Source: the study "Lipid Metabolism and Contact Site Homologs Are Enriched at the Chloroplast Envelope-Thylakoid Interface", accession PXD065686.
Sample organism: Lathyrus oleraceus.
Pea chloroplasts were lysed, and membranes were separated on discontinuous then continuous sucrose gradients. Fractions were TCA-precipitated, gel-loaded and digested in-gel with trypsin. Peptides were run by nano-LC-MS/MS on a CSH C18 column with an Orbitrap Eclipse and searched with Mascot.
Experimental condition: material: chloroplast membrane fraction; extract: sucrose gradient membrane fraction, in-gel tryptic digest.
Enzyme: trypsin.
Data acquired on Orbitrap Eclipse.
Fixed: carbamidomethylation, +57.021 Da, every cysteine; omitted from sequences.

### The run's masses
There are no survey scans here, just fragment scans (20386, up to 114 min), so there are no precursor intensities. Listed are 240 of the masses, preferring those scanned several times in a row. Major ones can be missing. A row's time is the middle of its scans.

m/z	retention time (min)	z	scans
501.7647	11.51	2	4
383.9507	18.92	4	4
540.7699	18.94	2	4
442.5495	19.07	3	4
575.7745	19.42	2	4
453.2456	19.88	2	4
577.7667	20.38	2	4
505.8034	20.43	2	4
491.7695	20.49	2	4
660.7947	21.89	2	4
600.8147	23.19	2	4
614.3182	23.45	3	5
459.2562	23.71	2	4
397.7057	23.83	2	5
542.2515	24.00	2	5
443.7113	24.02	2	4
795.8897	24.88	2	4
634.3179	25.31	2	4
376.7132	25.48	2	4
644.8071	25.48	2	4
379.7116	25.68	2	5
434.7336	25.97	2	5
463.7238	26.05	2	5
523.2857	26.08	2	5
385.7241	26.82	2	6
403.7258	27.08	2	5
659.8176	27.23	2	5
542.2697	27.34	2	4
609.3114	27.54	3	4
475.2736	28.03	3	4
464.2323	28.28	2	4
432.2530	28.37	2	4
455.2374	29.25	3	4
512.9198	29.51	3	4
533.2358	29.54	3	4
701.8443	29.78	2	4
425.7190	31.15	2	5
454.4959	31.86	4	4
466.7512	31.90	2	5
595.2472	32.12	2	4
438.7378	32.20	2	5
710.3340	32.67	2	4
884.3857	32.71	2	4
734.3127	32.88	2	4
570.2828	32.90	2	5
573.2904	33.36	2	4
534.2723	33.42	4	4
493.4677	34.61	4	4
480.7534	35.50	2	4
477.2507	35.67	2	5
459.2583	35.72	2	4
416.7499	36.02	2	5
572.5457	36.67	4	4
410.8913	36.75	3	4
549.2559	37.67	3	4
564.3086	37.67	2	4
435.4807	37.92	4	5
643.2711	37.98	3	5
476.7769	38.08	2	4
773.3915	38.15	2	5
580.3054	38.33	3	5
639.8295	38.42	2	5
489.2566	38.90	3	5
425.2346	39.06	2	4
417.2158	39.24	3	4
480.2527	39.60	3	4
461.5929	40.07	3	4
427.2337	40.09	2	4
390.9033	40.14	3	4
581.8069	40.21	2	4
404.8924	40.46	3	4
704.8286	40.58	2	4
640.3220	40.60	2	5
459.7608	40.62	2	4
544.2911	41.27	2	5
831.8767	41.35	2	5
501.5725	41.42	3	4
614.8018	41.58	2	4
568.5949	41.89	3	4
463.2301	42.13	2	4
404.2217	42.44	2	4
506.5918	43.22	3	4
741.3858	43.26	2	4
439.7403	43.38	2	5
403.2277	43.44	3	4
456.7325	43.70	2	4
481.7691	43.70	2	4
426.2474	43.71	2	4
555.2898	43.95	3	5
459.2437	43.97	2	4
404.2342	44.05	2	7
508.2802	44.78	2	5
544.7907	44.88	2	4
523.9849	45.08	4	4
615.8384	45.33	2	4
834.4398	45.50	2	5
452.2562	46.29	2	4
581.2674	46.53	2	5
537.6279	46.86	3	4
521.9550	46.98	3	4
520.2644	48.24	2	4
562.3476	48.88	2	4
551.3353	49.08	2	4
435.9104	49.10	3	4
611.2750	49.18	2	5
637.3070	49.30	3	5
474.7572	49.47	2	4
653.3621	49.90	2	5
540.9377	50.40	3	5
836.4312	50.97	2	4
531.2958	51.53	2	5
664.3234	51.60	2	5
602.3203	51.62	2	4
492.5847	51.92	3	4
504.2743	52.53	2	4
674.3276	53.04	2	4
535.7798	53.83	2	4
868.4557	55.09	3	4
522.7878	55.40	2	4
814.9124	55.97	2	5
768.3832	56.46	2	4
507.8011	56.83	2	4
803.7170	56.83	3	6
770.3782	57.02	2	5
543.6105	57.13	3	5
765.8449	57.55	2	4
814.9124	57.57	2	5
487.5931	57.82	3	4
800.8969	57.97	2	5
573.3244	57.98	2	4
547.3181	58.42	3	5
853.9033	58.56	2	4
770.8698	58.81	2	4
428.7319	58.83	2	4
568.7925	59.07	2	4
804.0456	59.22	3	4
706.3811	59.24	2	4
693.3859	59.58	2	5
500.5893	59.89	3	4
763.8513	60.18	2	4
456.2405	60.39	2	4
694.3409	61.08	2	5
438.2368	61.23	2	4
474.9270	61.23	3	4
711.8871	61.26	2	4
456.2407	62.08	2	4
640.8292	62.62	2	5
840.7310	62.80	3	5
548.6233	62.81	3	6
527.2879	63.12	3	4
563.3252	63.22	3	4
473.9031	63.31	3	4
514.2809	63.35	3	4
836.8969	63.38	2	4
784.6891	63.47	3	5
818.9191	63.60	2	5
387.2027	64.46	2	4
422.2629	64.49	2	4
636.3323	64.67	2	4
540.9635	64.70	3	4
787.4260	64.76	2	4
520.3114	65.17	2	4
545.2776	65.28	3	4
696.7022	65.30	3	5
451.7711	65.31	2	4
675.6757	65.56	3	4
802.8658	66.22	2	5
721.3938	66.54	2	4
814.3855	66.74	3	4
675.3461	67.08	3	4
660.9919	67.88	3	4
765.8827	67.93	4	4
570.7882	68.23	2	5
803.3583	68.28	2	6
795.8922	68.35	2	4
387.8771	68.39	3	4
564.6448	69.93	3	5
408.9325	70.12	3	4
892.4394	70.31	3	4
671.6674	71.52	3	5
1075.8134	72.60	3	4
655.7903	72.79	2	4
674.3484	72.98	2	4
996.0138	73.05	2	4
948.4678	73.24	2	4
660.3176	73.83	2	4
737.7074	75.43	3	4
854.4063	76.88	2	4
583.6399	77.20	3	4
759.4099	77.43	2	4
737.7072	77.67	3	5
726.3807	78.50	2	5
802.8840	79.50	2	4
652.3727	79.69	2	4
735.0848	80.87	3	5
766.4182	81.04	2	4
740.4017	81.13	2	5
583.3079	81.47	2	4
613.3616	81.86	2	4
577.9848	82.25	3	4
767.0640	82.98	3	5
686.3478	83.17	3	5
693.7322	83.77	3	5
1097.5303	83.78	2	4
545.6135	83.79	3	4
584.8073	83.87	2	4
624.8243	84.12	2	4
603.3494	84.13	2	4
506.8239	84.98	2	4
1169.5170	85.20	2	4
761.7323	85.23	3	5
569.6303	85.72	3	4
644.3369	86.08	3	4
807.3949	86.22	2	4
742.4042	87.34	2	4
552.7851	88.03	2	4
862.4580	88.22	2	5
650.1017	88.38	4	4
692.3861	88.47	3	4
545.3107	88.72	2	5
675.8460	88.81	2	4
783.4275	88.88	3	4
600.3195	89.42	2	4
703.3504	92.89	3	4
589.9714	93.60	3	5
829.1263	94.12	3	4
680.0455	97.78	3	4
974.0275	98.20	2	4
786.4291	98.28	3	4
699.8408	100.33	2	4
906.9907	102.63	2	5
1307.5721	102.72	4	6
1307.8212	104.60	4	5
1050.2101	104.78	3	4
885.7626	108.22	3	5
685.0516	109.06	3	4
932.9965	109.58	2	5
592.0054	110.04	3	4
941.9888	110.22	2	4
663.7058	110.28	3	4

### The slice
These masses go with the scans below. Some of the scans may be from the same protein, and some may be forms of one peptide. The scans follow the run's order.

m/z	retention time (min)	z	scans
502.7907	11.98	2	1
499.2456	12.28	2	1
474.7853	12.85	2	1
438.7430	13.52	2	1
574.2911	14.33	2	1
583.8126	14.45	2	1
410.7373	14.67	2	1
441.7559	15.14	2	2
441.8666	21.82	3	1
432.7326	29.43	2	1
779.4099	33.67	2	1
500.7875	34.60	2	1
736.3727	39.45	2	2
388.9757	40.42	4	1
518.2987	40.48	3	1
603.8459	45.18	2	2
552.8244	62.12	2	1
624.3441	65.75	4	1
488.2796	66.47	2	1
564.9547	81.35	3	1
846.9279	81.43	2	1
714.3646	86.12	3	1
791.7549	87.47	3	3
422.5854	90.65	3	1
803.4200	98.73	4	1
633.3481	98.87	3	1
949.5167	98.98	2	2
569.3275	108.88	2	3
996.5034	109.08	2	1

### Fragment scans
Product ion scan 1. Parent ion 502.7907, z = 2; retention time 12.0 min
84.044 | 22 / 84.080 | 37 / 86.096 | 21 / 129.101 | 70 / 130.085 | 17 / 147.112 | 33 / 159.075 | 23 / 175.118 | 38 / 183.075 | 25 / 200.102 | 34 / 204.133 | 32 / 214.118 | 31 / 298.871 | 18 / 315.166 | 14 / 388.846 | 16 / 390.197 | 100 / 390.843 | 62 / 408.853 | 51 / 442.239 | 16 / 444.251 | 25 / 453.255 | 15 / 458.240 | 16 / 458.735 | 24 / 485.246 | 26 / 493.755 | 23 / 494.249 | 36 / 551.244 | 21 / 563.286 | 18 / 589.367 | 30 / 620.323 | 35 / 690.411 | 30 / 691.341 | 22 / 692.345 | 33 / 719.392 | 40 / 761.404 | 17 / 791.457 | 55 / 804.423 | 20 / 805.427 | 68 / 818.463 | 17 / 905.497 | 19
ID: VNTTGGLSKK
Chance of being right: 0.99
Protein: Long chain acyl-CoA synthetase 9 (KIW84_061175, A0A9D5A3T3)
Assigned peaks: 84.080 is immonium K-17; 86.096 is immonium L/I; 129.101 is y1-18; 130.085 is y1-17; 147.112 is y1; 214.118 is b2; 315.166 is b3; 444.251 is y9-18^2; 453.255 is y9^2; 589.367 is y6; 690.411 is y7; 791.457 is y8; 905.497 is y9

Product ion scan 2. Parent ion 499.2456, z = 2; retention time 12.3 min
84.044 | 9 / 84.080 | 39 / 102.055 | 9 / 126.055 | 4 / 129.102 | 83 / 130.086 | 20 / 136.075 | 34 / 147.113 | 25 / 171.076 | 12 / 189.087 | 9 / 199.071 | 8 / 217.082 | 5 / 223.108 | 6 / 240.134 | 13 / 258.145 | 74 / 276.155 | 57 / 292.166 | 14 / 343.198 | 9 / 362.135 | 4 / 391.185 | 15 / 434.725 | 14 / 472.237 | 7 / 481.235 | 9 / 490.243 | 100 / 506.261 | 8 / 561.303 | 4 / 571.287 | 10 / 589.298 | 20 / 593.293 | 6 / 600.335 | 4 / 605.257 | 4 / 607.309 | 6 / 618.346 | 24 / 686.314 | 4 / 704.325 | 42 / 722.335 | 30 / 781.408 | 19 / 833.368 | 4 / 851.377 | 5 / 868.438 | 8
ID: ESYKVDEK
Chance of being right: 0.99
Protein: Long chain acyl-CoA synthetase 9 (KIW84_061175, A0A9D5A3T3)
Assigned peaks: 84.044 is immonium E-18; 84.080 is immonium K-17; 102.055 is a1; 129.102 is y1-18; 130.086 is y1-17; 136.075 is immonium Y; 147.113 is y1; 189.087 is a2; 199.071 is b2-18; 217.082 is b2; 258.145 is y2-18; 276.155 is y2; 292.166 is int YK; 343.198 is int KVD; 362.135 is b3-18; 391.185 is y3; 434.725 is y7^2; 472.237 is y4-18; 506.261 is int YKVD; 589.298 is b5-18; 600.335 is y5-18; 607.309 is b5; 618.346 is y5; 704.325 is b6-18; 722.335 is b6; 781.408 is y6; 833.368 is b7-18; 851.377 is b7; 868.438 is y7

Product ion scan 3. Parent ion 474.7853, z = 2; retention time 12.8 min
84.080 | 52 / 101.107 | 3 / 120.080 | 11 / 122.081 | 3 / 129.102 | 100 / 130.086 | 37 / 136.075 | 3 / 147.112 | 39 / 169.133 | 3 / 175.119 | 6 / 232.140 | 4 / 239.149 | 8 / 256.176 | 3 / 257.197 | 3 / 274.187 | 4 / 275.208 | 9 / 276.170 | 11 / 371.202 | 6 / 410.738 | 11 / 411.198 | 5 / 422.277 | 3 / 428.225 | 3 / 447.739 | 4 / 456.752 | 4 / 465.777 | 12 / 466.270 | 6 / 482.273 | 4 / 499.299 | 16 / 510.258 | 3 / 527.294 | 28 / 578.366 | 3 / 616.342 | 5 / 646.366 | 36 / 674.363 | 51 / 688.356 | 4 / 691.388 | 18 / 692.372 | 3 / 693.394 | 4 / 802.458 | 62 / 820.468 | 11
ID: VRDGVFKK
Chance of being right: 0.99
Protein: Long chain acyl-CoA synthetase 9 (KIW84_061175, A0A9D5A3T3)
Assigned peaks: 84.080 is immonium K-17; 101.107 is immonium K; 120.080 is immonium F; 129.102 is y1-18; 130.086 is y1-17; 147.112 is y1; 239.149 is b2-17; 256.176 is b2; 257.197 is y2-18; 275.208 is y2; 276.170 is int FK; 371.202 is b3; 411.198 is b4-17; 422.277 is y3; 428.225 is b4; 465.777 is precursor-18^2; 466.270 is precursor-17^2; 499.299 is a5; 527.294 is b5; 578.366 is y5; 646.366 is a6; 674.363 is b6; 693.394 is y6; 802.458 is b7

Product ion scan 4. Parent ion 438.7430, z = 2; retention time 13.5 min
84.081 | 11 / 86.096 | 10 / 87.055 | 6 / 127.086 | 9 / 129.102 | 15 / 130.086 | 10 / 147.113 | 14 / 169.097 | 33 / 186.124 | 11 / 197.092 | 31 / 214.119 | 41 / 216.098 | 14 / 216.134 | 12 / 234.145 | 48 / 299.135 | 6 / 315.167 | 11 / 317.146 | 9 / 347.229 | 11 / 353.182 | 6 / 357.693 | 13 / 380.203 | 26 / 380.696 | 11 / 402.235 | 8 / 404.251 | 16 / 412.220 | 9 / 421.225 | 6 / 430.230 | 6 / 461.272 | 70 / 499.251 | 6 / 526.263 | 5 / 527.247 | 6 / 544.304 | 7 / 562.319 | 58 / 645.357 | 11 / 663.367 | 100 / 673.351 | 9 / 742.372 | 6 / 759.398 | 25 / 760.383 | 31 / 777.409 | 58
Against scan 1, the neutral mass is about 128.10 Da lighter. The peaks in common include that scan's b2, b3 and y1. Shifted by that mass: that scan's y6 to 461.272 (y5 here), y7 to 562.319 (y6 here), y8 to 663.367 (y7 here), y9 to 777.409 (y8 here).
ID: VNTTGGLSK
Chance of being right: 0.99
Protein: Long chain acyl-CoA synthetase 9 (KIW84_061175, A0A9D5A3T3)
Assigned peaks: 84.081 is immonium K-17; 86.096 is immonium L/I; 87.055 is immonium N; 129.102 is y1-18; 130.086 is y1-17; 147.113 is y1; 186.124 is a2; 197.092 is b2-17; 214.119 is b2; 216.098 is int NT; 216.134 is y2-18; 234.145 is y2; 299.135 is int NTT-18; 315.167 is b3; 317.146 is int NTT; 347.229 is y3; 380.203 is y8-18^2; 380.696 is y8-17^2; 404.251 is y4; 430.230 is precursor-17^2; 461.272 is y5; 544.304 is y6-18; 562.319 is y6; 645.357 is y7-18; 663.367 is y7; 759.398 is y8-18; 760.383 is y8-17; 777.409 is y8

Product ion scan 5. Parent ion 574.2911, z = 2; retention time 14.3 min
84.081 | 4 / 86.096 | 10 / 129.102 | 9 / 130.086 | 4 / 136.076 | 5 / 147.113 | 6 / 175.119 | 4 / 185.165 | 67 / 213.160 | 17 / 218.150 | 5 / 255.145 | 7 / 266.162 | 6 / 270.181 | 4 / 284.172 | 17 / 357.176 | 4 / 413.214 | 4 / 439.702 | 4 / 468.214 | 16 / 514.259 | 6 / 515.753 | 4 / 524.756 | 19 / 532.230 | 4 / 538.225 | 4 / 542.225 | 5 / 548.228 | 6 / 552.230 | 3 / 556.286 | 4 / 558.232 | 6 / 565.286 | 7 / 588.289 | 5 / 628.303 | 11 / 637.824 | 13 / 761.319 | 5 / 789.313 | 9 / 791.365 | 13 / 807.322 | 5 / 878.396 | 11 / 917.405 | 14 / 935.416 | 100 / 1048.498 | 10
ID: VLGSYNTEHK
Chance of being right: 0.99
Protein: 4a-hydroxytetrahydrobiopterin dehydratase (KIW84_061359, A0A9D4W4U8)
Assigned peaks: 84.081 is immonium K-17; 86.096 is immonium L/I; 129.102 is y1-18; 130.086 is y1-17; 136.076 is immonium Y; 147.113 is y1; 185.165 is a2; 213.160 is b2; 266.162 is y2-18; 270.181 is b3; 284.172 is y2; 413.214 is y3; 439.702 is y7^2; 468.214 is y8^2; 514.259 is y4; 515.753 is y9-18^2; 524.756 is y9^2; 565.286 is precursor-18^2; 628.303 is y5; 791.365 is y6; 878.396 is y7; 917.405 is y8-18; 935.416 is y8; 1048.498 is y9

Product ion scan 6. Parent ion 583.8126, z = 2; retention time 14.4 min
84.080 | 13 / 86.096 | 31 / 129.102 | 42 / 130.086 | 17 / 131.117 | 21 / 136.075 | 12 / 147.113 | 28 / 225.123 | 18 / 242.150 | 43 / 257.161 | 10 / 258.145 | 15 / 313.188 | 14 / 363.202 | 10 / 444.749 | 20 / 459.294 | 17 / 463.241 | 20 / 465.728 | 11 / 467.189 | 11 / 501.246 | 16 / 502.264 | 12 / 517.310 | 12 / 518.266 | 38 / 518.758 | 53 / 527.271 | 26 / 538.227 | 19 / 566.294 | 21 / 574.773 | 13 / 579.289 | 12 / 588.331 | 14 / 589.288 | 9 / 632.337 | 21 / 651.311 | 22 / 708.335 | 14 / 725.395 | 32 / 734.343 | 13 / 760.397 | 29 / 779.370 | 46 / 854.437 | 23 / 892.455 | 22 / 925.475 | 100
ID: IQAEHEALQK
Chance of being right: 0.99
Protein: Sister chromatid cohesion protein 1 (KIW84_050274, A0A9D4WI47)
Assigned peaks: 84.080 is immonium K-17; 86.096 is immonium L/I; 129.102 is y1-18; 130.086 is y1-17; 147.113 is y1; 225.123 is b2-17; 242.150 is b2; 257.161 is y2-18; 258.145 is y2-17; 313.188 is b3; 363.202 is y6^2; 459.294 is y4; 463.241 is y8^2; 467.189 is int AEHE; 518.266 is y9-18^2; 518.758 is y9-17^2; 527.271 is y9^2; 579.289 is b5; 588.331 is y5; 708.335 is b6; 725.395 is y6; 779.370 is b7; 854.437 is y7; 892.455 is b8; 925.475 is y8

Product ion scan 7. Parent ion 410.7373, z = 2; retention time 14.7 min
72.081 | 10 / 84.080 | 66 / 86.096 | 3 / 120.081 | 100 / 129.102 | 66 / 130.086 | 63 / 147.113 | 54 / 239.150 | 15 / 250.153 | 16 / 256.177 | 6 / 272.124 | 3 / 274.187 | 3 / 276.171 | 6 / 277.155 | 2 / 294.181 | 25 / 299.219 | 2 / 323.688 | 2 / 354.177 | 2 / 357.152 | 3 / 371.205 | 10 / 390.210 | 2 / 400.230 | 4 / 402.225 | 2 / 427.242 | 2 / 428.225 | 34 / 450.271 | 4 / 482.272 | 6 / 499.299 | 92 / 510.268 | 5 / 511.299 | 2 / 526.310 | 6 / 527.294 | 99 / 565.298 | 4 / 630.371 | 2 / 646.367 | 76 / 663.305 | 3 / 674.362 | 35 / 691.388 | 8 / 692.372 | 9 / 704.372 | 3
Against scan 3, the neutral mass is about 128.10 Da lighter. Shared peaks include that scan's b2, b3, b4, b5, b6 and y1. Moved by the same mass: that scan's y3 to 294.181 (y2 here), y5 to 450.271 (y4 here), y6 to 565.298 (y5 here).
ID: VRDGVFK
Chance of being right: 0.99
Protein: Long chain acyl-CoA synthetase 9 (KIW84_061175, A0A9D5A3T3)
Assigned peaks: 72.081 is immonium V; 84.080 is immonium K-17; 120.081 is immonium F; 129.102 is y1-18; 130.086 is y1-17; 147.113 is y1; 239.150 is b2-17; 256.177 is b2; 272.124 is int DGV; 276.171 is y2-18; 277.155 is y2-17; 294.181 is y2; 354.177 is b3-17; 371.205 is b3; 400.230 is a4; 402.225 is precursor-17^2; 428.225 is b4; 450.271 is y4; 499.299 is a5; 510.268 is b5-17; 527.294 is b5; 565.298 is y5; 646.367 is a6; 674.362 is b6; 704.372 is y6-17

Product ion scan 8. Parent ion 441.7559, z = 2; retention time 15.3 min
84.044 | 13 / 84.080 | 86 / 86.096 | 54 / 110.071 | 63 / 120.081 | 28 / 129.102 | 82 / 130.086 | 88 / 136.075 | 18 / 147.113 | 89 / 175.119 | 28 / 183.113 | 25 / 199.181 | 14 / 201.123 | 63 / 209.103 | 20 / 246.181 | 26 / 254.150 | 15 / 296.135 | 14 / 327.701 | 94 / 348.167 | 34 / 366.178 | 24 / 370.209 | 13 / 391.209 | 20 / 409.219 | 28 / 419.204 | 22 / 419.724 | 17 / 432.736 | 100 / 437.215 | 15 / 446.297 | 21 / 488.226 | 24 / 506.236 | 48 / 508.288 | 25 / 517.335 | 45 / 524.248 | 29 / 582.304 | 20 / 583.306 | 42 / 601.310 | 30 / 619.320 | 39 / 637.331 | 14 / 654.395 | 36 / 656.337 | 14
ID: EVHASLVK
Chance of being right: 0.99
Protein: Long chain acyl-CoA synthetase 9 (KIW84_061175, A0A9D5A3T3)
Assigned peaks: 84.044 is immonium E-18; 84.080 is immonium K-17; 86.096 is immonium L/I; 110.071 is immonium H; 129.102 is y1-18; 130.086 is y1-17; 147.113 is y1; 201.123 is a2; 209.103 is int HA; 246.181 is y2; 296.135 is int HAS; 327.701 is y6^2; 348.167 is b3-18; 366.178 is b3; 409.219 is a4; 419.204 is b4-18; 437.215 is b4; 446.297 is y4; 506.236 is b5-18; 517.335 is y5; 524.248 is b5; 619.320 is b6-18; 637.331 is b6; 654.395 is y6

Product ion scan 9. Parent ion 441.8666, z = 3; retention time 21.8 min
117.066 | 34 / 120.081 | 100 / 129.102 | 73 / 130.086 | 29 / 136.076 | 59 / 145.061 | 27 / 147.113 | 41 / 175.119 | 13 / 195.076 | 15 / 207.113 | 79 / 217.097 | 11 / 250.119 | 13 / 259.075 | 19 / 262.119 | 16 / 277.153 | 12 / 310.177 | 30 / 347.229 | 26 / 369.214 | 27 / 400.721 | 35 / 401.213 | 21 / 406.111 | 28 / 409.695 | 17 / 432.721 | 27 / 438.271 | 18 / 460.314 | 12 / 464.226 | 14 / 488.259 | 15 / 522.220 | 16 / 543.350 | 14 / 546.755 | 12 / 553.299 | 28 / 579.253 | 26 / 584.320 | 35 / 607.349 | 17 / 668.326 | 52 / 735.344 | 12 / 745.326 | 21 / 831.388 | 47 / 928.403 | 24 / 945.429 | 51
ID: unassigned

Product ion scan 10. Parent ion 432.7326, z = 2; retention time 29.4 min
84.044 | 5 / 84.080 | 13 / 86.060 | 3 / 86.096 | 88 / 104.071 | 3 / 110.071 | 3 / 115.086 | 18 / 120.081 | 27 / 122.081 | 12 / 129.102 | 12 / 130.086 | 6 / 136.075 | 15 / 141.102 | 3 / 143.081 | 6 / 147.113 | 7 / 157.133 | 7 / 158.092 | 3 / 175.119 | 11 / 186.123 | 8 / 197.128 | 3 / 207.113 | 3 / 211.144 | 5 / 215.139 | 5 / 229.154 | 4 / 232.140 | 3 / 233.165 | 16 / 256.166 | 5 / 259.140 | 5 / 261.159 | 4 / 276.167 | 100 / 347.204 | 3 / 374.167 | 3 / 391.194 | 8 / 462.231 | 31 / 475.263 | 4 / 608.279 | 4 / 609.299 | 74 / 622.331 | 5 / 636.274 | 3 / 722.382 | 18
ID: AAIFADTR
Chance of being right: 0.99
Protein: Long chain acyl-CoA synthetase 9 (KIW84_061175, A0A9D5A3T3)
Assigned peaks: 86.096 is immonium L/I; 115.086 is a2; 120.081 is immonium F; 143.081 is b2; 158.092 is y1-17; 175.119 is y1; 233.165 is int IF-28; 256.166 is b3; 259.140 is y2-17; 261.159 is int IF; 276.167 is y2; 374.167 is y3-17; 391.194 is y3; 462.231 is y4; 609.299 is y5; 722.382 is y6

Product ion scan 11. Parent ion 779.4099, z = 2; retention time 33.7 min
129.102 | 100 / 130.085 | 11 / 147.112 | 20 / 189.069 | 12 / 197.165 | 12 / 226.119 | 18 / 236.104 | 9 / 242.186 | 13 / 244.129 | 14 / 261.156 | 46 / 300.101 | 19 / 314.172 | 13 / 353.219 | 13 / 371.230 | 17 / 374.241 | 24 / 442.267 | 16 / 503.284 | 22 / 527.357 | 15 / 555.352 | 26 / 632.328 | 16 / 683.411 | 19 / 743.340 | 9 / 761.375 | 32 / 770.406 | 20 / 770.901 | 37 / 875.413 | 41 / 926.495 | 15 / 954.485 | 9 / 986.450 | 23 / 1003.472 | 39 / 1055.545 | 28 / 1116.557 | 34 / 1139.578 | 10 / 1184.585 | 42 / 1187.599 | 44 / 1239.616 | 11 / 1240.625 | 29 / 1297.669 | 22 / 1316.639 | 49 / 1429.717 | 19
ID: KLEALQNEEELNK
Chance of being right: 0.99
Protein: Sister chromatid cohesion protein 1 (KIW84_050274, A0A9D4WI47)
Assigned peaks: 129.102 is y1-18; 130.085 is y1-17; 147.112 is y1; 242.186 is b2; 244.129 is y2-17; 261.156 is y2; 314.172 is int LEA; 353.219 is b3-18; 371.230 is b3; 374.241 is y3; 442.267 is b4; 503.284 is y4; 527.357 is a5; 555.352 is b5; 632.328 is y5; 683.411 is b6; 761.375 is y6; 770.406 is precursor-18^2; 770.901 is precursor-17^2; 875.413 is y7; 926.495 is b8; 986.450 is y8-17; 1003.472 is y8; 1055.545 is b9; 1116.557 is y9; 1184.585 is b10; 1187.599 is y10; 1297.669 is b11; 1316.639 is y11; 1429.717 is y12

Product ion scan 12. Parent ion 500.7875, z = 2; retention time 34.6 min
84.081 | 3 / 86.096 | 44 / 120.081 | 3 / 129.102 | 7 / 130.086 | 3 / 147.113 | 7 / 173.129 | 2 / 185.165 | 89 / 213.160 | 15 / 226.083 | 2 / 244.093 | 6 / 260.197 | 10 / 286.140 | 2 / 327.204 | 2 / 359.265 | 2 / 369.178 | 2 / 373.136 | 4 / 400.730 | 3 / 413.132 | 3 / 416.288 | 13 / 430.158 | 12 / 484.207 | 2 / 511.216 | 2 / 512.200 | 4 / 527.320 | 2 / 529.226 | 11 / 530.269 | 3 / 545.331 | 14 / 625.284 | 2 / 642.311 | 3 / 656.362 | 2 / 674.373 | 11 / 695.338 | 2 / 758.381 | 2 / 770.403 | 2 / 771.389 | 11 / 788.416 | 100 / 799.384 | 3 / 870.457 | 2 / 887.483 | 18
ID: LVNEEGVLK
Chance of being right: 0.99
Protein: 4a-hydroxytetrahydrobiopterin dehydratase (KIW84_061359, A0A9D4W4U8)
Assigned peaks: 84.081 is immonium K-17; 86.096 is immonium L/I; 129.102 is y1-18; 130.086 is y1-17; 147.113 is y1; 185.165 is a2; 213.160 is b2; 226.083 is int NE-18; 244.093 is int NE; 260.197 is y2; 286.140 is int EGV; 327.204 is b3; 359.265 is y3; 373.136 is int NEE; 416.288 is y4; 430.158 is int NEEG; 527.320 is y5-18; 545.331 is y5; 625.284 is b6-17; 642.311 is b6; 656.362 is y6-18; 674.373 is y6; 770.403 is y7-18; 771.389 is y7-17; 788.416 is y7; 870.457 is y8-17; 887.483 is y8

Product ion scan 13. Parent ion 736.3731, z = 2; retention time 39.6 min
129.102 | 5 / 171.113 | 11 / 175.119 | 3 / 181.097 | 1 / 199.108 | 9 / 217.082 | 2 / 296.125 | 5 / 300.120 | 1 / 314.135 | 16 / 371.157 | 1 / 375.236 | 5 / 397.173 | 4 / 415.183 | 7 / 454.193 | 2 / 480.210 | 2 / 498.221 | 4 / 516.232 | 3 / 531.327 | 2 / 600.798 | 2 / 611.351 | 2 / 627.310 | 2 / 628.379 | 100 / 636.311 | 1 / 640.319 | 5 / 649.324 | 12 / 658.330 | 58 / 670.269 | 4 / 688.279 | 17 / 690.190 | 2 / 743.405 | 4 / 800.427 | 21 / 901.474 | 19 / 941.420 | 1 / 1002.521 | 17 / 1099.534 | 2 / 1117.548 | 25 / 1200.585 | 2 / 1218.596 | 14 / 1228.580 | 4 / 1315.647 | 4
ID: GVPTDTTGDPGVTVR
Chance of being right: 0.99
Protein: Long chain acyl-CoA synthetase 9 (KIW84_061175, A0A9D5A3T3)
Assigned peaks: 129.102 is a2; 171.113 is int PT-28; 175.119 is y1; 181.097 is int PT-18; 199.108 is int PT; 217.082 is int TD; 296.125 is int PTD-18; 314.135 is int PTD; 371.157 is int TGDP; 375.236 is y3; 415.183 is int PTDT; 516.232 is int PTDTT; 531.327 is y5; 600.798 is y12-18^2; 611.351 is y6-17; 628.379 is y6; 649.324 is y13-18^2; 658.330 is y13^2; 743.405 is y7; 800.427 is y8; 901.474 is y9; 941.420 is b10; 1002.521 is y10; 1099.534 is y11-18; 1117.548 is y11; 1200.585 is y12-18; 1218.596 is y12; 1315.647 is y13

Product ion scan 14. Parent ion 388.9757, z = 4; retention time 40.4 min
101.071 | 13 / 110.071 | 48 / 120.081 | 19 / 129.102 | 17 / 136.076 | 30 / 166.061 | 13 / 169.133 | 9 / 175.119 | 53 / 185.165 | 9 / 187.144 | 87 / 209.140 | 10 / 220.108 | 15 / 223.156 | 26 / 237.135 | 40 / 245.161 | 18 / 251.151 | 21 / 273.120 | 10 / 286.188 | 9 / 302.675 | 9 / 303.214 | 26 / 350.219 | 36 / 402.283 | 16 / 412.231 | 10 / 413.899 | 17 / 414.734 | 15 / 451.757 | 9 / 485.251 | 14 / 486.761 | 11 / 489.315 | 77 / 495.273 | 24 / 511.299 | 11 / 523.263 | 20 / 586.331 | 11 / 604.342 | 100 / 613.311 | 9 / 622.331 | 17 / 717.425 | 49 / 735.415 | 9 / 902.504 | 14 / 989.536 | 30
ID: TLVHISGQLDSVKR
Chance of being right: 0.99
Protein: Long chain acyl-CoA synthetase 9 (KIW84_061175, A0A9D5A3T3)
Assigned peaks: 101.071 is immonium Q; 110.071 is immonium H; 175.119 is y1; 187.144 is a2; 209.140 is int VH-28; 223.156 is int HI-28; 237.135 is int VH; 245.161 is y4^2; 251.151 is int HI; 273.120 is int SGQ; 286.188 is y2-17; 302.675 is y5^2; 303.214 is y2; 350.219 is int LVH; 402.283 is y3; 413.899 is y11^3; 414.734 is y7-17^2; 451.757 is y8^2; 486.761 is y9-17^2; 489.315 is y4; 495.273 is y9^2; 586.331 is y5-18; 604.342 is y5; 717.425 is y6; 902.504 is y8; 989.536 is y9

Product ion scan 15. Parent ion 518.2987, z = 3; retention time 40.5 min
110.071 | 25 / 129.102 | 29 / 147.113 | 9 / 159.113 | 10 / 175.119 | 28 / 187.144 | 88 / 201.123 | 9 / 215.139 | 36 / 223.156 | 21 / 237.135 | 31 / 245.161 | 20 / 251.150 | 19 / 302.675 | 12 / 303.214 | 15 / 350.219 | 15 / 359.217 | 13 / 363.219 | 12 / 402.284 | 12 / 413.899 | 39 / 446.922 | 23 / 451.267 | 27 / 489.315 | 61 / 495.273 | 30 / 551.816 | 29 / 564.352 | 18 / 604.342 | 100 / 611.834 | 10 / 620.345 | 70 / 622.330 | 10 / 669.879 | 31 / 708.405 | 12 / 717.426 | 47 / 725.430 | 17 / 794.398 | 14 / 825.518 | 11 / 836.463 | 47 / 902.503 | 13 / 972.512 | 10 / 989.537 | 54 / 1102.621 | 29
Same neutral mass as scan 14, in a different charge state and at about the same time. The peaks in common include that scan's y4^2, y5, y5^2, y6, y8, y9, y9^2 and y11^3.
ID: TLVHISGQLDSVKR
Chance of being right: 0.99
Protein: Long chain acyl-CoA synthetase 9 (KIW84_061175, A0A9D5A3T3)
Assigned peaks: 110.071 is immonium H; 175.119 is y1; 187.144 is a2; 201.123 is int IS; 215.139 is b2; 223.156 is int HI-28; 237.135 is int VH; 245.161 is y4^2; 251.150 is int HI; 302.675 is y5^2; 303.214 is y2; 350.219 is int LVH; 359.217 is y6^2; 402.284 is y3; 413.899 is y11^3; 446.922 is y12^3; 451.267 is b4; 489.315 is y4; 495.273 is y9^2; 551.816 is y10^2; 564.352 is b5; 604.342 is y5; 611.834 is y11-17^2; 620.345 is y11^2; 669.879 is y12^2; 708.405 is b7; 717.426 is y6; 836.463 is b8; 902.503 is y8; 972.512 is y9-17; 989.537 is y9; 1102.621 is y10

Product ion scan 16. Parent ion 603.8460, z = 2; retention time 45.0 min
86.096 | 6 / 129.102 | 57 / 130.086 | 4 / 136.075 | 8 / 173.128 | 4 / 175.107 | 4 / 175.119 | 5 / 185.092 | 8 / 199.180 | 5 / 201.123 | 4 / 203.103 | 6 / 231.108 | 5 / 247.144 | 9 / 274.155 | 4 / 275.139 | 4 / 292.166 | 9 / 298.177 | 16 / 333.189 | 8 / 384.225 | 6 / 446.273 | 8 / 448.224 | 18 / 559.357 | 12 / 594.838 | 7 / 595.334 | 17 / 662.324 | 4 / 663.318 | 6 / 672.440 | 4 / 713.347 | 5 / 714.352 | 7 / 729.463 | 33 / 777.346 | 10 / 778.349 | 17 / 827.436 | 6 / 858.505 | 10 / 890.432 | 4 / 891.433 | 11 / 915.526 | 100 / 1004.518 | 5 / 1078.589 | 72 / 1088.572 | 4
ID: KYGEGLLLGTR
Chance of being right: 0.99
Protein: Long chain acyl-CoA synthetase 9 (KIW84_061175, A0A9D5A3T3)
Assigned peaks: 86.096 is immonium L/I; 136.075 is immonium Y; 175.119 is y1; 274.155 is b2-18; 275.139 is b2-17; 292.166 is b2; 333.189 is y3; 446.273 is y4; 559.357 is y5; 594.838 is precursor-18^2; 595.334 is precursor-17^2; 672.440 is y6; 729.463 is y7; 858.505 is y8; 915.526 is y9; 1078.589 is y10

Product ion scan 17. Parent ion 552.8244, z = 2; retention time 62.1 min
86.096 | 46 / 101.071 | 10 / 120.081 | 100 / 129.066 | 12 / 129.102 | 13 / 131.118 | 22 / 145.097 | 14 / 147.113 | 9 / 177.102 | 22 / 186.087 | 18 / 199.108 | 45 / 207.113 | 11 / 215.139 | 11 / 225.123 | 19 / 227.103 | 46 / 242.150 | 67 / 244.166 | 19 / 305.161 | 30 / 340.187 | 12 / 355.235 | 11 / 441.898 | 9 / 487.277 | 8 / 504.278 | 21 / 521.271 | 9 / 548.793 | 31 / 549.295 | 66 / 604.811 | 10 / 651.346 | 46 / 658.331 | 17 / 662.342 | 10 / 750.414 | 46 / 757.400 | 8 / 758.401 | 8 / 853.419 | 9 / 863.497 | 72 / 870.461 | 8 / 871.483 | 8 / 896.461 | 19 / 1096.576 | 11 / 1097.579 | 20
ID: LQIVFGSNVK
Chance of being right: 0.99
Protein: Aminotransferase class I/classII large domain-containing protein (KIW84_072703, A0A9D4ZXV3)
Assigned peaks: 86.096 is immonium L/I; 101.071 is immonium Q; 120.081 is immonium F; 129.102 is y1-18; 147.113 is y1; 225.123 is b2-17; 242.150 is b2; 355.235 is b3; 487.277 is y9-18^2; 504.278 is y5; 651.346 is y6; 750.414 is y7; 863.497 is y8
Probably mixed in: AGGFPEPELVHYNPK (3+), giving 129.066 is b2; 186.087 is b3; 244.166 is y2; 521.271 is y4; 658.331 is y5; 757.400 is y6; 1096.576 is y9

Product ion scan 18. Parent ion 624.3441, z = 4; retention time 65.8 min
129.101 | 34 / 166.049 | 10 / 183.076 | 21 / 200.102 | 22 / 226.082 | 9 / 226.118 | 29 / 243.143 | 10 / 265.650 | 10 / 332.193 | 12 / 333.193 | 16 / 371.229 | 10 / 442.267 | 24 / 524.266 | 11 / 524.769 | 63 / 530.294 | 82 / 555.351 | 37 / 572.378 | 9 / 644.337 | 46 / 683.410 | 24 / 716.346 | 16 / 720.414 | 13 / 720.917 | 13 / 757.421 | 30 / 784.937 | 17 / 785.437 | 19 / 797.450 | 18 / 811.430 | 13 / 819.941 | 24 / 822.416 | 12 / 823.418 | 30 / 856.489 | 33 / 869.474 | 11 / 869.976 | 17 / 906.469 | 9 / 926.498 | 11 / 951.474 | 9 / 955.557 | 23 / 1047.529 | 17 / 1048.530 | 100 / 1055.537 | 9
Compared with scan 11, the neutral mass is about 936.54 Da heavier. Shared peaks include that scan's b3, b4, b5, b6, b8 and b9.
ID: KLEALQNEEELNKVVINPTNAK
Chance of being right: 0.99
Protein: Sister chromatid cohesion protein 1 (KIW84_050274, A0A9D4WI47)
Assigned peaks: 129.101 is y1-18; 243.143 is int NK; 265.650 is y5^2; 332.193 is y3; 371.229 is b3; 442.267 is b4; 530.294 is y5; 555.351 is b5; 644.337 is y6; 683.410 is b6; 720.414 is y13^2; 720.917 is y13^2+i; 757.421 is y7; 784.937 is y14^2; 785.437 is y14^2+i; 797.450 is b7; 811.430 is b14-17^2; 819.941 is b14^2; 856.489 is y8; 869.474 is b15^2; 869.976 is b15^2+i; 926.498 is b8; 955.557 is y9; 1055.537 is b9

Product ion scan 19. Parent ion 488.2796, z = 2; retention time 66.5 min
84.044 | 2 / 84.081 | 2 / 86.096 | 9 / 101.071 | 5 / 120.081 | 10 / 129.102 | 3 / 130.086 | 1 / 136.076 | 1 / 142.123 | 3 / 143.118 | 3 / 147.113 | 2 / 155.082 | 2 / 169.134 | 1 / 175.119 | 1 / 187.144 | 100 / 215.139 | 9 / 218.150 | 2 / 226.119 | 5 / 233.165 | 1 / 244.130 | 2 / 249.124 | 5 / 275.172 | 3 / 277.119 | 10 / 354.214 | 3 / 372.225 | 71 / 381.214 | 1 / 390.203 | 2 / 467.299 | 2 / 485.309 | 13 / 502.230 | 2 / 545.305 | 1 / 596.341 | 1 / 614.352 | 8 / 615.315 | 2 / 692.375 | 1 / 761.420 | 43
ID: TIFEIPGAK
Chance of being right: 0.99
Protein: Aminotransferase class I/classII large domain-containing protein (KIW84_072703, A0A9D4ZXV3)
Assigned peaks: 84.044 is immonium E-18; 84.081 is immonium K-17; 86.096 is immonium L/I; 120.081 is immonium F; 129.102 is y1-18; 130.086 is y1-17; 147.113 is y1; 155.082 is int PG; 187.144 is a2; 215.139 is b2; 218.150 is y2; 226.119 is int PGA; 249.124 is int FE-28; 275.172 is y3; 277.119 is int FE; 354.214 is y4-18; 372.225 is y4; 381.214 is y7^2; 390.203 is int IFE; 485.309 is y5; 596.341 is y6-18; 614.352 is y6; 761.420 is y7

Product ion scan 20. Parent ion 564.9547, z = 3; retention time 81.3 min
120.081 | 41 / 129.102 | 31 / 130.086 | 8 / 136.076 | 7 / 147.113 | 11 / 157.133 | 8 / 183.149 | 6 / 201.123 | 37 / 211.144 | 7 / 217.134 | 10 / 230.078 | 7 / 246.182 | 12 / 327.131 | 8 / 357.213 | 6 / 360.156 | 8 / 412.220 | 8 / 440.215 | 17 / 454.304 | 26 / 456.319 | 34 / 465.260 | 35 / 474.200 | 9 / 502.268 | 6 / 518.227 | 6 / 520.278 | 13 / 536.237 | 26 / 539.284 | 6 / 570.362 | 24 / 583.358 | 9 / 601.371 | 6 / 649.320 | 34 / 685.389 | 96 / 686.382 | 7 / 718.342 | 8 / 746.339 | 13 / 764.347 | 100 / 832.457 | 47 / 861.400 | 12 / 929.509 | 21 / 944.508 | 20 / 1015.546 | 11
ID: DLKYEDPFDNPLVK
Chance of being right: 0.99
Protein: Sister chromatid cohesion protein 1 (KIW84_050274, A0A9D4WI47)
Assigned peaks: 120.081 is immonium F; 129.102 is y1-18; 130.086 is y1-17; 136.076 is immonium Y; 147.113 is y1; 183.149 is int PL-28; 201.123 is a2; 211.144 is int PL; 230.078 is int DN; 246.182 is y2; 327.131 is int DNP; 357.213 is b3; 360.156 is int DPF; 440.215 is int DNPL; 456.319 is y4; 465.260 is y8^2; 474.200 is int PFDN; 502.268 is b4-18; 520.278 is b4; 536.237 is int KYED; 570.362 is y5; 649.320 is b5; 685.389 is y6; 746.339 is b6-18; 764.347 is b6; 832.457 is y7; 861.400 is b7; 929.509 is y8
Probably mixed in: LADDLFPPLK (2+), giving 454.304 is y4; 601.371 is y5; 944.508 is y8; 1015.546 is y9

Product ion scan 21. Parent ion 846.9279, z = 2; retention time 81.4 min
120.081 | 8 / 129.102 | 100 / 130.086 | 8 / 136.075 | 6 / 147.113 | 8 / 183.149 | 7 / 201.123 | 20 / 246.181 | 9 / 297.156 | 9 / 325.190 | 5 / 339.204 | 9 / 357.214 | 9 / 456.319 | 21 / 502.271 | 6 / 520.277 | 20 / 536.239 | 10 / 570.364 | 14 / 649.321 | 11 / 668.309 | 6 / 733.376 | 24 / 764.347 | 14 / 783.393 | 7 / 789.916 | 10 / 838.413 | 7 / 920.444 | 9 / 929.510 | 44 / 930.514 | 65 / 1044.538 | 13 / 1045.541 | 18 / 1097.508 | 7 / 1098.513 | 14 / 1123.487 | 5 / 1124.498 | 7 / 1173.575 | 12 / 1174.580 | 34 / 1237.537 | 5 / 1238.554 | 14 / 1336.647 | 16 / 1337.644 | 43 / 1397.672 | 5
The same neutral mass as scan 20, at another charge and at about the same time. The peaks in common include that scan's b4, b5, b6, y1, y2, y4, y5 and y8.
ID: DLKYEDPFDNPLVK
Chance of being right: 0.99
Protein: Sister chromatid cohesion protein 1 (KIW84_050274, A0A9D4WI47)
Assigned peaks: 120.081 is immonium F; 129.102 is y1-18; 130.086 is y1-17; 136.075 is immonium Y; 147.113 is y1; 201.123 is a2; 246.181 is y2; 325.190 is int NPL; 339.204 is b3-18; 357.214 is b3; 456.319 is y4; 502.271 is b4-18; 520.277 is b4; 536.239 is int KYED; 570.364 is y5; 649.321 is b5; 764.347 is b6; 838.413 is precursor-17^2; 929.510 is y8; 1044.538 is y9; 1123.487 is b9; 1124.498 is b9+i; 1173.575 is y10; 1237.537 is b10; 1336.647 is y11

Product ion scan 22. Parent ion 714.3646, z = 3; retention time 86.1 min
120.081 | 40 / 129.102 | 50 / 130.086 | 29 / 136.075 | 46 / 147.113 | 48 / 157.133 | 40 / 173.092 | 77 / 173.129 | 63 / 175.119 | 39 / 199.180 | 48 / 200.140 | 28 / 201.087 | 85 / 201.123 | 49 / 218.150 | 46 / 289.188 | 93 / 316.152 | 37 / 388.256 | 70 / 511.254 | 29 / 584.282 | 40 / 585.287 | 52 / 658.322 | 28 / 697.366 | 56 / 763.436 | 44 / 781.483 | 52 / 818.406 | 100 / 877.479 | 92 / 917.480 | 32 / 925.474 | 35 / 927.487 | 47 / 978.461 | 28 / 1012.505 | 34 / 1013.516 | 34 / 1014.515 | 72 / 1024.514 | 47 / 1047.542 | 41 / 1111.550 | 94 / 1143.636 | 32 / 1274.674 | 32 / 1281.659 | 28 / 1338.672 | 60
ID: AELSTTSIGGLSM(+15.99)NDFIVAAK
Chance of being right: 0.99
Protein: 4a-hydroxytetrahydrobiopterin dehydratase (KIW84_061359, A0A9D4W4U8)
Assigned peaks: 120.081 is immonium F; 129.102 is y1-18; 130.086 is y1-17; 147.113 is y1; 173.092 is a2; 200.140 is y2-18; 201.087 is b2; 201.123 is y2-17; 218.150 is y2; 289.188 is y3; 388.256 is y4; 585.287 is b6-18; 763.436 is y7; 877.479 is y8; 1024.514 is y9; 1047.542 is y10-64; 1111.550 is y10; 1274.674 is y13-64; 1281.659 is y12; 1338.672 is y13

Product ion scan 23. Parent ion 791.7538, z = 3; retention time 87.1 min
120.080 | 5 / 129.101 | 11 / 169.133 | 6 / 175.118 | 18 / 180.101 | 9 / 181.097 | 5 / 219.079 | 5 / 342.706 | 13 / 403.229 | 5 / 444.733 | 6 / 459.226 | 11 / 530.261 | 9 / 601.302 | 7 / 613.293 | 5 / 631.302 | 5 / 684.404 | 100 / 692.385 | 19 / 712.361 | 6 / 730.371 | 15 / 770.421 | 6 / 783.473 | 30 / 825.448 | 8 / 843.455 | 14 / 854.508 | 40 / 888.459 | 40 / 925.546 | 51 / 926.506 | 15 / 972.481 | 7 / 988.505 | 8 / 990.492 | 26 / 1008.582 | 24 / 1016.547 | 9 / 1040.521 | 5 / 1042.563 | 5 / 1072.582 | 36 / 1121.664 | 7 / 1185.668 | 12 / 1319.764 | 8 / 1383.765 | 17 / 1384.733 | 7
ID: GTKGDATVLM(+15.99)PTLM(+15.99)AAVPAILDR
Chance of being right: 0.99
Protein: Long chain acyl-CoA synthetase 9 (KIW84_061175, A0A9D5A3T3)
Assigned peaks: 175.118 is y1; 219.079 is int M(+15.99)A; 342.706 is y6^2; 403.229 is y3; 459.226 is int LM(+15.99)PT; 530.261 is b6; 601.302 is int PTLM(+15.99)AA; 613.293 is b7-18; 631.302 is b7; 684.404 is y6; 692.385 is y13^2; 712.361 is b8-18; 730.371 is b8; 770.421 is precursor-64^3; 783.473 is y7; 825.448 is b9-18; 843.455 is b9; 854.508 is y8; 925.546 is y9; 972.481 is b10-18; 990.492 is b10; 1008.582 is y10-64; 1042.563 is b21^2; 1072.582 is y10; 1121.664 is y11-64; 1185.668 is y11; 1319.764 is y13-64; 1383.765 is y13

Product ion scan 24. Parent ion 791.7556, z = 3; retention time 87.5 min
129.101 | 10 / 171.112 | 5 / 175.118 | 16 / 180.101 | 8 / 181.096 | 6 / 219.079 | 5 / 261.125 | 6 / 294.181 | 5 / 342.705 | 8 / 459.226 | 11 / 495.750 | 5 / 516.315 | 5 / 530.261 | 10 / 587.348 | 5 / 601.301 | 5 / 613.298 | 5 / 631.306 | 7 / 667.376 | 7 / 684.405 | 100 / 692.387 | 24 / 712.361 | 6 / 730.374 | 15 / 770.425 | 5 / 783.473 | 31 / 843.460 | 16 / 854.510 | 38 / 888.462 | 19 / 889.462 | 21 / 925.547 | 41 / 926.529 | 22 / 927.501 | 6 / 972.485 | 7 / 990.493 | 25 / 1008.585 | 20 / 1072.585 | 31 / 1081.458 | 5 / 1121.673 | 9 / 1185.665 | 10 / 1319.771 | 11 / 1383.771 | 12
The same precursor as scan 23 and at about the same time. The peaks in common include scan 23's y6^2, y7, y8, y9, y10, y11, y13 and y13^2.
ID: GTKGDATVLM(+15.99)PTLM(+15.99)AAVPAILDR
Chance of being right: 0.99
Protein: Long chain acyl-CoA synthetase 9 (KIW84_061175, A0A9D5A3T3)
Assigned peaks: 171.112 is int AV; 175.118 is y1; 219.079 is int M(+15.99)A; 261.125 is int LM(+15.99); 294.181 is y5^2; 342.705 is y6^2; 459.226 is b5; 495.750 is b10^2; 516.315 is y4; 530.261 is b6; 587.348 is y5; 601.301 is int PTLM(+15.99)AA; 613.298 is b7-18; 631.306 is b7; 667.376 is y6-17; 684.405 is y6; 692.387 is y13^2; 712.361 is b8-18; 730.374 is b8; 770.425 is precursor-64^3; 783.473 is y7; 843.460 is b9; 854.510 is y8; 925.547 is y9; 972.485 is b10-18; 990.493 is b10; 1008.585 is y10-64; 1072.585 is y10; 1121.673 is y11-64; 1185.665 is y11; 1319.771 is y13-64; 1383.771 is y13

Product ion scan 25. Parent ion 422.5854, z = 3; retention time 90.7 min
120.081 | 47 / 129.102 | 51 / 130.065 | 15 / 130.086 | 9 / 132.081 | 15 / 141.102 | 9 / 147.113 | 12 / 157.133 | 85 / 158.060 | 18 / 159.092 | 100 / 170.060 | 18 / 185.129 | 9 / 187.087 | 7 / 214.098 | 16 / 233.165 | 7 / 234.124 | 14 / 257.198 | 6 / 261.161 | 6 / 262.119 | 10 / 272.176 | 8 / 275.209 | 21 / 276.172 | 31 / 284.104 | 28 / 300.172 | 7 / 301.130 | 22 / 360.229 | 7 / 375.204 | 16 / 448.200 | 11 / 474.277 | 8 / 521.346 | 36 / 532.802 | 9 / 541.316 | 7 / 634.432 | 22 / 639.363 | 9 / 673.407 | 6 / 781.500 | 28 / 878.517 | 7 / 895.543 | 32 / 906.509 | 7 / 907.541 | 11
ID: ALWNFLVFKK
Chance of being right: 0.99
Protein: Long chain acyl-CoA synthetase 9 (KIW84_061175, A0A9D5A3T3)
Assigned peaks: 120.081 is immonium F; 129.102 is y1-18; 130.086 is y1-17; 147.113 is y1; 157.133 is a2; 159.092 is immonium W; 185.129 is b2; 233.165 is int FL-28; 234.124 is int NF-28; 257.198 is y2-18; 261.161 is int FL; 262.119 is int NF; 272.176 is int LW-28; 275.209 is y2; 276.172 is int FK; 300.172 is int LW; 301.130 is int WN; 360.229 is int FLV; 375.204 is int NFL; 448.200 is int WNF; 474.277 is int NFLV; 521.346 is y4; 532.802 is y8-17^2; 541.316 is y8^2; 634.432 is y5; 781.500 is y6; 878.517 is y7-17; 895.543 is y7

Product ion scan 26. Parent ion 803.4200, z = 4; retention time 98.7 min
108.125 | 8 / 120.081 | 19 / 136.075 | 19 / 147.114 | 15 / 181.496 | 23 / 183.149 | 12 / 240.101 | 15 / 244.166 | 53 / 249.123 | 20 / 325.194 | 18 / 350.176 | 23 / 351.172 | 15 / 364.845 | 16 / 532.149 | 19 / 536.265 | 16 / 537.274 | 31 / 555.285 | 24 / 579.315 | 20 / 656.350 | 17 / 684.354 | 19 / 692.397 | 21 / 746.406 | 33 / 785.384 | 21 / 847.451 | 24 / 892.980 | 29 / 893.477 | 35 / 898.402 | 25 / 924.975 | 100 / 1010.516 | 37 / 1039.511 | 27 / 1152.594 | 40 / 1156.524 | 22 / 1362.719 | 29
ID: LGKENPVDADLPLPPDVAVIM(+15.99)YTSGSTGLPK
Chance of being right: 0.90
Protein: Long chain acyl-CoA synthetase 9 (KIW84_061175, A0A9D5A3T3)
Assigned peaks: 136.075 is immonium Y; 147.114 is y1; 244.166 is y2; 579.315 is int PPDVAV; 746.406 is y8; 847.451 is y9; 892.980 is y18-64^2; 893.477 is y18-64^2+i; 924.975 is y18^2; 1010.516 is y10; 1039.511 is b10; 1152.594 is b11; 1362.719 is b13

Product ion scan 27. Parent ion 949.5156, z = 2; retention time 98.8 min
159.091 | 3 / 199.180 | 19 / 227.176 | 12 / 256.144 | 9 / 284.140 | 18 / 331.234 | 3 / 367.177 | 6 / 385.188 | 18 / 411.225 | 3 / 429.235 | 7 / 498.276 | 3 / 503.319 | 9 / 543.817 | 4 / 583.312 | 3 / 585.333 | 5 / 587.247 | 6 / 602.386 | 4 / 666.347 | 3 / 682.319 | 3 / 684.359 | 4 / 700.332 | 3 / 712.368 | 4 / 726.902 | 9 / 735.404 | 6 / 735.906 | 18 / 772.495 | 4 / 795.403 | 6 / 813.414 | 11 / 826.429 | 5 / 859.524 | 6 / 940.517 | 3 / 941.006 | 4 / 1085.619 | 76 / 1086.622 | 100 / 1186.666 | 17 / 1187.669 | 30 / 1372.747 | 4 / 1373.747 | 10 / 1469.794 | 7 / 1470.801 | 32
ID: LLSDPWTPESGLVTAALK
Chance of being right: 0.99
Protein: Long chain acyl-CoA synthetase 9 (KIW84_061175, A0A9D5A3T3)
Assigned peaks: 159.091 is immonium W; 199.180 is a2; 227.176 is b2; 256.144 is int PW-28; 284.140 is int PW; 331.234 is y3; 367.177 is int PWT-18; 385.188 is int PWT; 411.225 is b4-18; 429.235 is b4; 503.319 is y5; 583.312 is int PESGLV; 602.386 is y6; 712.368 is b6; 735.404 is y14^2; 772.495 is y8; 795.403 is b7-18; 813.414 is b7; 859.524 is y9; 940.517 is precursor-18^2; 941.006 is precursor-17^2; 1085.619 is y11; 1086.622 is y11+i; 1186.666 is y12; 1372.747 is y13; 1469.794 is y14

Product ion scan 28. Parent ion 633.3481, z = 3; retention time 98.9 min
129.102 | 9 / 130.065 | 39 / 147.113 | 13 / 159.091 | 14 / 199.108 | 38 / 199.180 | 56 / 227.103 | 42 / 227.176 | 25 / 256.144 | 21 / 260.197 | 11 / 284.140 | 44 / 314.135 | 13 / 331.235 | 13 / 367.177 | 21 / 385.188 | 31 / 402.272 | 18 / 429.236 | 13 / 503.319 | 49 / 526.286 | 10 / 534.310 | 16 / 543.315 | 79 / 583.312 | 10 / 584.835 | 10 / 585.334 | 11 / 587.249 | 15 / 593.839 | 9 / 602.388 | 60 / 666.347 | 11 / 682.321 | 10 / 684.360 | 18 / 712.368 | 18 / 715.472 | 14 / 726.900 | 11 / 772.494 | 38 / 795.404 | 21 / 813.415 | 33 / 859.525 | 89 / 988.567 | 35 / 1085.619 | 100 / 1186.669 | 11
Same neutral mass as scan 27, in a different charge state and at about the same time. Recurring here: scan 27's b7, y3, y5, y6, y8, y9, y11 and y12.
ID: LLSDPWTPESGLVTAALK
Chance of being right: 0.99
Protein: Long chain acyl-CoA synthetase 9 (KIW84_061175, A0A9D5A3T3)
Assigned peaks: 129.102 is y1-18; 147.113 is y1; 159.091 is immonium W; 199.108 is int TP; 199.180 is a2; 227.103 is int PE; 227.176 is b2; 256.144 is int PW-28; 260.197 is y2; 284.140 is int PW; 314.135 is int PES; 331.235 is y3; 367.177 is int PWT-18; 385.188 is int PWT; 402.272 is y4; 429.236 is b4; 503.319 is y5; 526.286 is b5; 534.310 is y11-18^2; 543.315 is y11^2; 583.312 is int PESGLV; 584.835 is y12-18^2; 585.334 is y12-18^2+i; 593.839 is y12^2; 602.388 is y6; 712.368 is b6; 715.472 is y7; 772.494 is y8; 795.404 is b7-18; 813.415 is b7; 859.525 is y9; 988.567 is y10; 1085.619 is y11; 1186.669 is y12

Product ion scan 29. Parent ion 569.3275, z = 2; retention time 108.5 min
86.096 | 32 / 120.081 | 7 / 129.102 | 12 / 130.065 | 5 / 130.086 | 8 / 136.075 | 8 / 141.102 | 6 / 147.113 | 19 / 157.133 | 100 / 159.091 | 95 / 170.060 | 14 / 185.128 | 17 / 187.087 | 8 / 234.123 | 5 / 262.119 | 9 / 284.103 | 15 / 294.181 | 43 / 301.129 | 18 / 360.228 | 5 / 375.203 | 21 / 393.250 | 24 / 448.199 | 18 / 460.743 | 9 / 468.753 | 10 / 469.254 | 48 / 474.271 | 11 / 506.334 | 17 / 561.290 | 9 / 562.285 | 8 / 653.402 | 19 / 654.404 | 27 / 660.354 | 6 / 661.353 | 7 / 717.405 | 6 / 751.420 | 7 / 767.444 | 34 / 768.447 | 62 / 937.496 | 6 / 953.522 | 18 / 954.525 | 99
Relative to scan 25, the neutral mass is about 128.09 Da lighter. Shared peaks include scan 25's b2 and y1. Moved by the same mass: scan 25's y4 to 393.250 (y3 here), y5 to 506.334 (y4 here), y6 to 653.402 (y5 here), y7 to 767.444 (y6 here).
ID: ALWNFLVFK
Chance of being right: 0.99
Protein: Long chain acyl-CoA synthetase 9 (KIW84_061175, A0A9D5A3T3)
Assigned peaks: 86.096 is immonium L/I; 120.081 is immonium F; 129.102 is y1-18; 130.086 is y1-17; 147.113 is y1; 157.133 is a2; 159.091 is immonium W; 185.128 is b2; 234.123 is int NF-28; 262.119 is int NF; 294.181 is y2; 301.129 is int WN; 360.228 is int FLV; 375.203 is int NFL; 393.250 is y3; 448.199 is int WNF; 468.753 is y7-17^2; 474.271 is int NFLV; 506.334 is y4; 653.402 is y5; 767.444 is y6; 953.522 is y7

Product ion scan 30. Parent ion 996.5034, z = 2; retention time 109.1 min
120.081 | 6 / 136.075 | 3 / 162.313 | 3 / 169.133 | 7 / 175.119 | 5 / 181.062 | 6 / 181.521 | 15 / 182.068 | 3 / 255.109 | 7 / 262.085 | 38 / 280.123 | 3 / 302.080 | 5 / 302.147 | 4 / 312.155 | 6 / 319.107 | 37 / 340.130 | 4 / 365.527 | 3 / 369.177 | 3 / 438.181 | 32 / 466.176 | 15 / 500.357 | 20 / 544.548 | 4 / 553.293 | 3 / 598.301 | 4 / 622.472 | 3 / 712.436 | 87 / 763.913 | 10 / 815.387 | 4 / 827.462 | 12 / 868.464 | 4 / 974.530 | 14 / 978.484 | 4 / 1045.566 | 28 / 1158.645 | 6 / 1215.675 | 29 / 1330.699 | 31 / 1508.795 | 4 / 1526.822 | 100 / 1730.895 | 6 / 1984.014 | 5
ID: NM(+15.99)GFPVDGLAFDPDLVIR
Chance of being right: 0.99
Protein: 5'-nucleotidase (KIW84_040758, A0A9D4X844)
Assigned peaks: 120.081 is immonium F; 175.119 is y1; 255.109 is b3-64; 262.085 is b2; 302.080 is b3-17; 302.147 is int GFP; 312.155 is int PVD; 319.107 is b3; 369.177 is int PVDG; 438.181 is a4; 466.176 is b4; 500.357 is y4; 598.301 is b6-64; 712.436 is y6; 763.913 is y14^2; 827.462 is y7; 974.530 is y8; 1045.566 is y9; 1158.645 is y10; 1215.675 is y11; 1330.699 is y12; 1526.822 is y14; 1730.895 is y16

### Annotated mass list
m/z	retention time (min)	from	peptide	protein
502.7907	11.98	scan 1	VNTTGGLSKK	Long chain acyl-CoA synthetase 9 (A0A9D5A3T3)
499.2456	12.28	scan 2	ESYKVDEK	Long chain acyl-CoA synthetase 9 (A0A9D5A3T3)
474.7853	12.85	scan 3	VRDGVFKK	Long chain acyl-CoA synthetase 9 (A0A9D5A3T3)
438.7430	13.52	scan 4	VNTTGGLSK	Long chain acyl-CoA synthetase 9 (A0A9D5A3T3)
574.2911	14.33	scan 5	VLGSYNTEHK	4a-hydroxytetrahydrobiopterin dehydratase (A0A9D4W4U8)
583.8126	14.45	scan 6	IQAEHEALQK	Sister chromatid cohesion protein 1 (A0A9D4WI47)
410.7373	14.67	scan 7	VRDGVFK	Long chain acyl-CoA synthetase 9 (A0A9D5A3T3)
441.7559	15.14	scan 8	EVHASLVK	Long chain acyl-CoA synthetase 9 (A0A9D5A3T3)
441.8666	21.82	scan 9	unlabelled	-
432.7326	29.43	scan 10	AAIFADTR	Long chain acyl-CoA synthetase 9 (A0A9D5A3T3)
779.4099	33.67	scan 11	KLEALQNEEELNK	Sister chromatid cohesion protein 1 (A0A9D4WI47)
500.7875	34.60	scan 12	LVNEEGVLK	4a-hydroxytetrahydrobiopterin dehydratase (A0A9D4W4U8)
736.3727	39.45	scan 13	GVPTDTTGDPGVTVR	Long chain acyl-CoA synthetase 9 (A0A9D5A3T3)
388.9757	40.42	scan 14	TLVHISGQLDSVKR	Long chain acyl-CoA synthetase 9 (A0A9D5A3T3)
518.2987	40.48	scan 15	TLVHISGQLDSVKR	Long chain acyl-CoA synthetase 9 (A0A9D5A3T3)
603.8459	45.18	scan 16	KYGEGLLLGTR	Long chain acyl-CoA synthetase 9 (A0A9D5A3T3)
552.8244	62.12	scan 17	LQIVFGSNVK	Aminotransferase class I/classII large domain-containing protein (A0A9D4ZXV3)
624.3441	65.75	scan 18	KLEALQNEEELNKVVINPTNAK	Sister chromatid cohesion protein 1 (A0A9D4WI47)
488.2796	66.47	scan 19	TIFEIPGAK	Aminotransferase class I/classII large domain-containing protein (A0A9D4ZXV3)
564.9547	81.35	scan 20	DLKYEDPFDNPLVK	Sister chromatid cohesion protein 1 (A0A9D4WI47)
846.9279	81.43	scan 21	DLKYEDPFDNPLVK	Sister chromatid cohesion protein 1 (A0A9D4WI47)
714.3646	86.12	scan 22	AELSTTSIGGLSM(+15.99)NDFIVAAK	4a-hydroxytetrahydrobiopterin dehydratase (A0A9D4W4U8)
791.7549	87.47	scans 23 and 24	GTKGDATVLM(+15.99)PTLM(+15.99)AAVPAILDR	Long chain acyl-CoA synthetase 9 (A0A9D5A3T3)
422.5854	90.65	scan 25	ALWNFLVFKK	Long chain acyl-CoA synthetase 9 (A0A9D5A3T3)
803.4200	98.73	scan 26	LGKENPVDADLPLPPDVAVIM(+15.99)YTSGSTGLPK	Long chain acyl-CoA synthetase 9 (A0A9D5A3T3)
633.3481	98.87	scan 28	LLSDPWTPESGLVTAALK	Long chain acyl-CoA synthetase 9 (A0A9D5A3T3)
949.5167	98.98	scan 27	LLSDPWTPESGLVTAALK	Long chain acyl-CoA synthetase 9 (A0A9D5A3T3)
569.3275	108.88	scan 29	ALWNFLVFK	Long chain acyl-CoA synthetase 9 (A0A9D5A3T3)
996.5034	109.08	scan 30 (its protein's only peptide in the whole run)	NM(+15.99)GFPVDGLAFDPDLVIR	5'-nucleotidase (A0A9D4X844) (rests on one peptide)

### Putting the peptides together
- Scans 1, 2, 3, 4, 7, 8, 10, 13, 14, 15, 16, 23, 24, 25, 26, 27, 28 and 29: 15 peptides of Long chain acyl-CoA synthetase 9 (KIW84_061175, A0A9D5A3T3). These scans cover residues 27-41, 69-79, 133-140, 190-203, 233-263, 335-375, 401-410, 522-529, 632-639 and 657-674 of its 694 residues.
- Scans 5, 12 and 22: 3 peptides of 4a-hydroxytetrahydrobiopterin dehydratase (KIW84_061359, A0A9D4W4U8). These scans cover residues 118-127, 170-178 and 221-241 of its 258 residues.
- Scans 6, 11, 18, 20 and 21: 4 peptides of Sister chromatid cohesion protein 1 (KIW84_050274, A0A9D4WI47). These scans cover residues 132-145 and 242-273 of its 325 residues.
- Scans 17 and 19: 2 peptides of Aminotransferase class I/classII large domain-containing protein (KIW84_072703, A0A9D4ZXV3). These scans cover residues 179-188 and 295-303 of its 470 residues.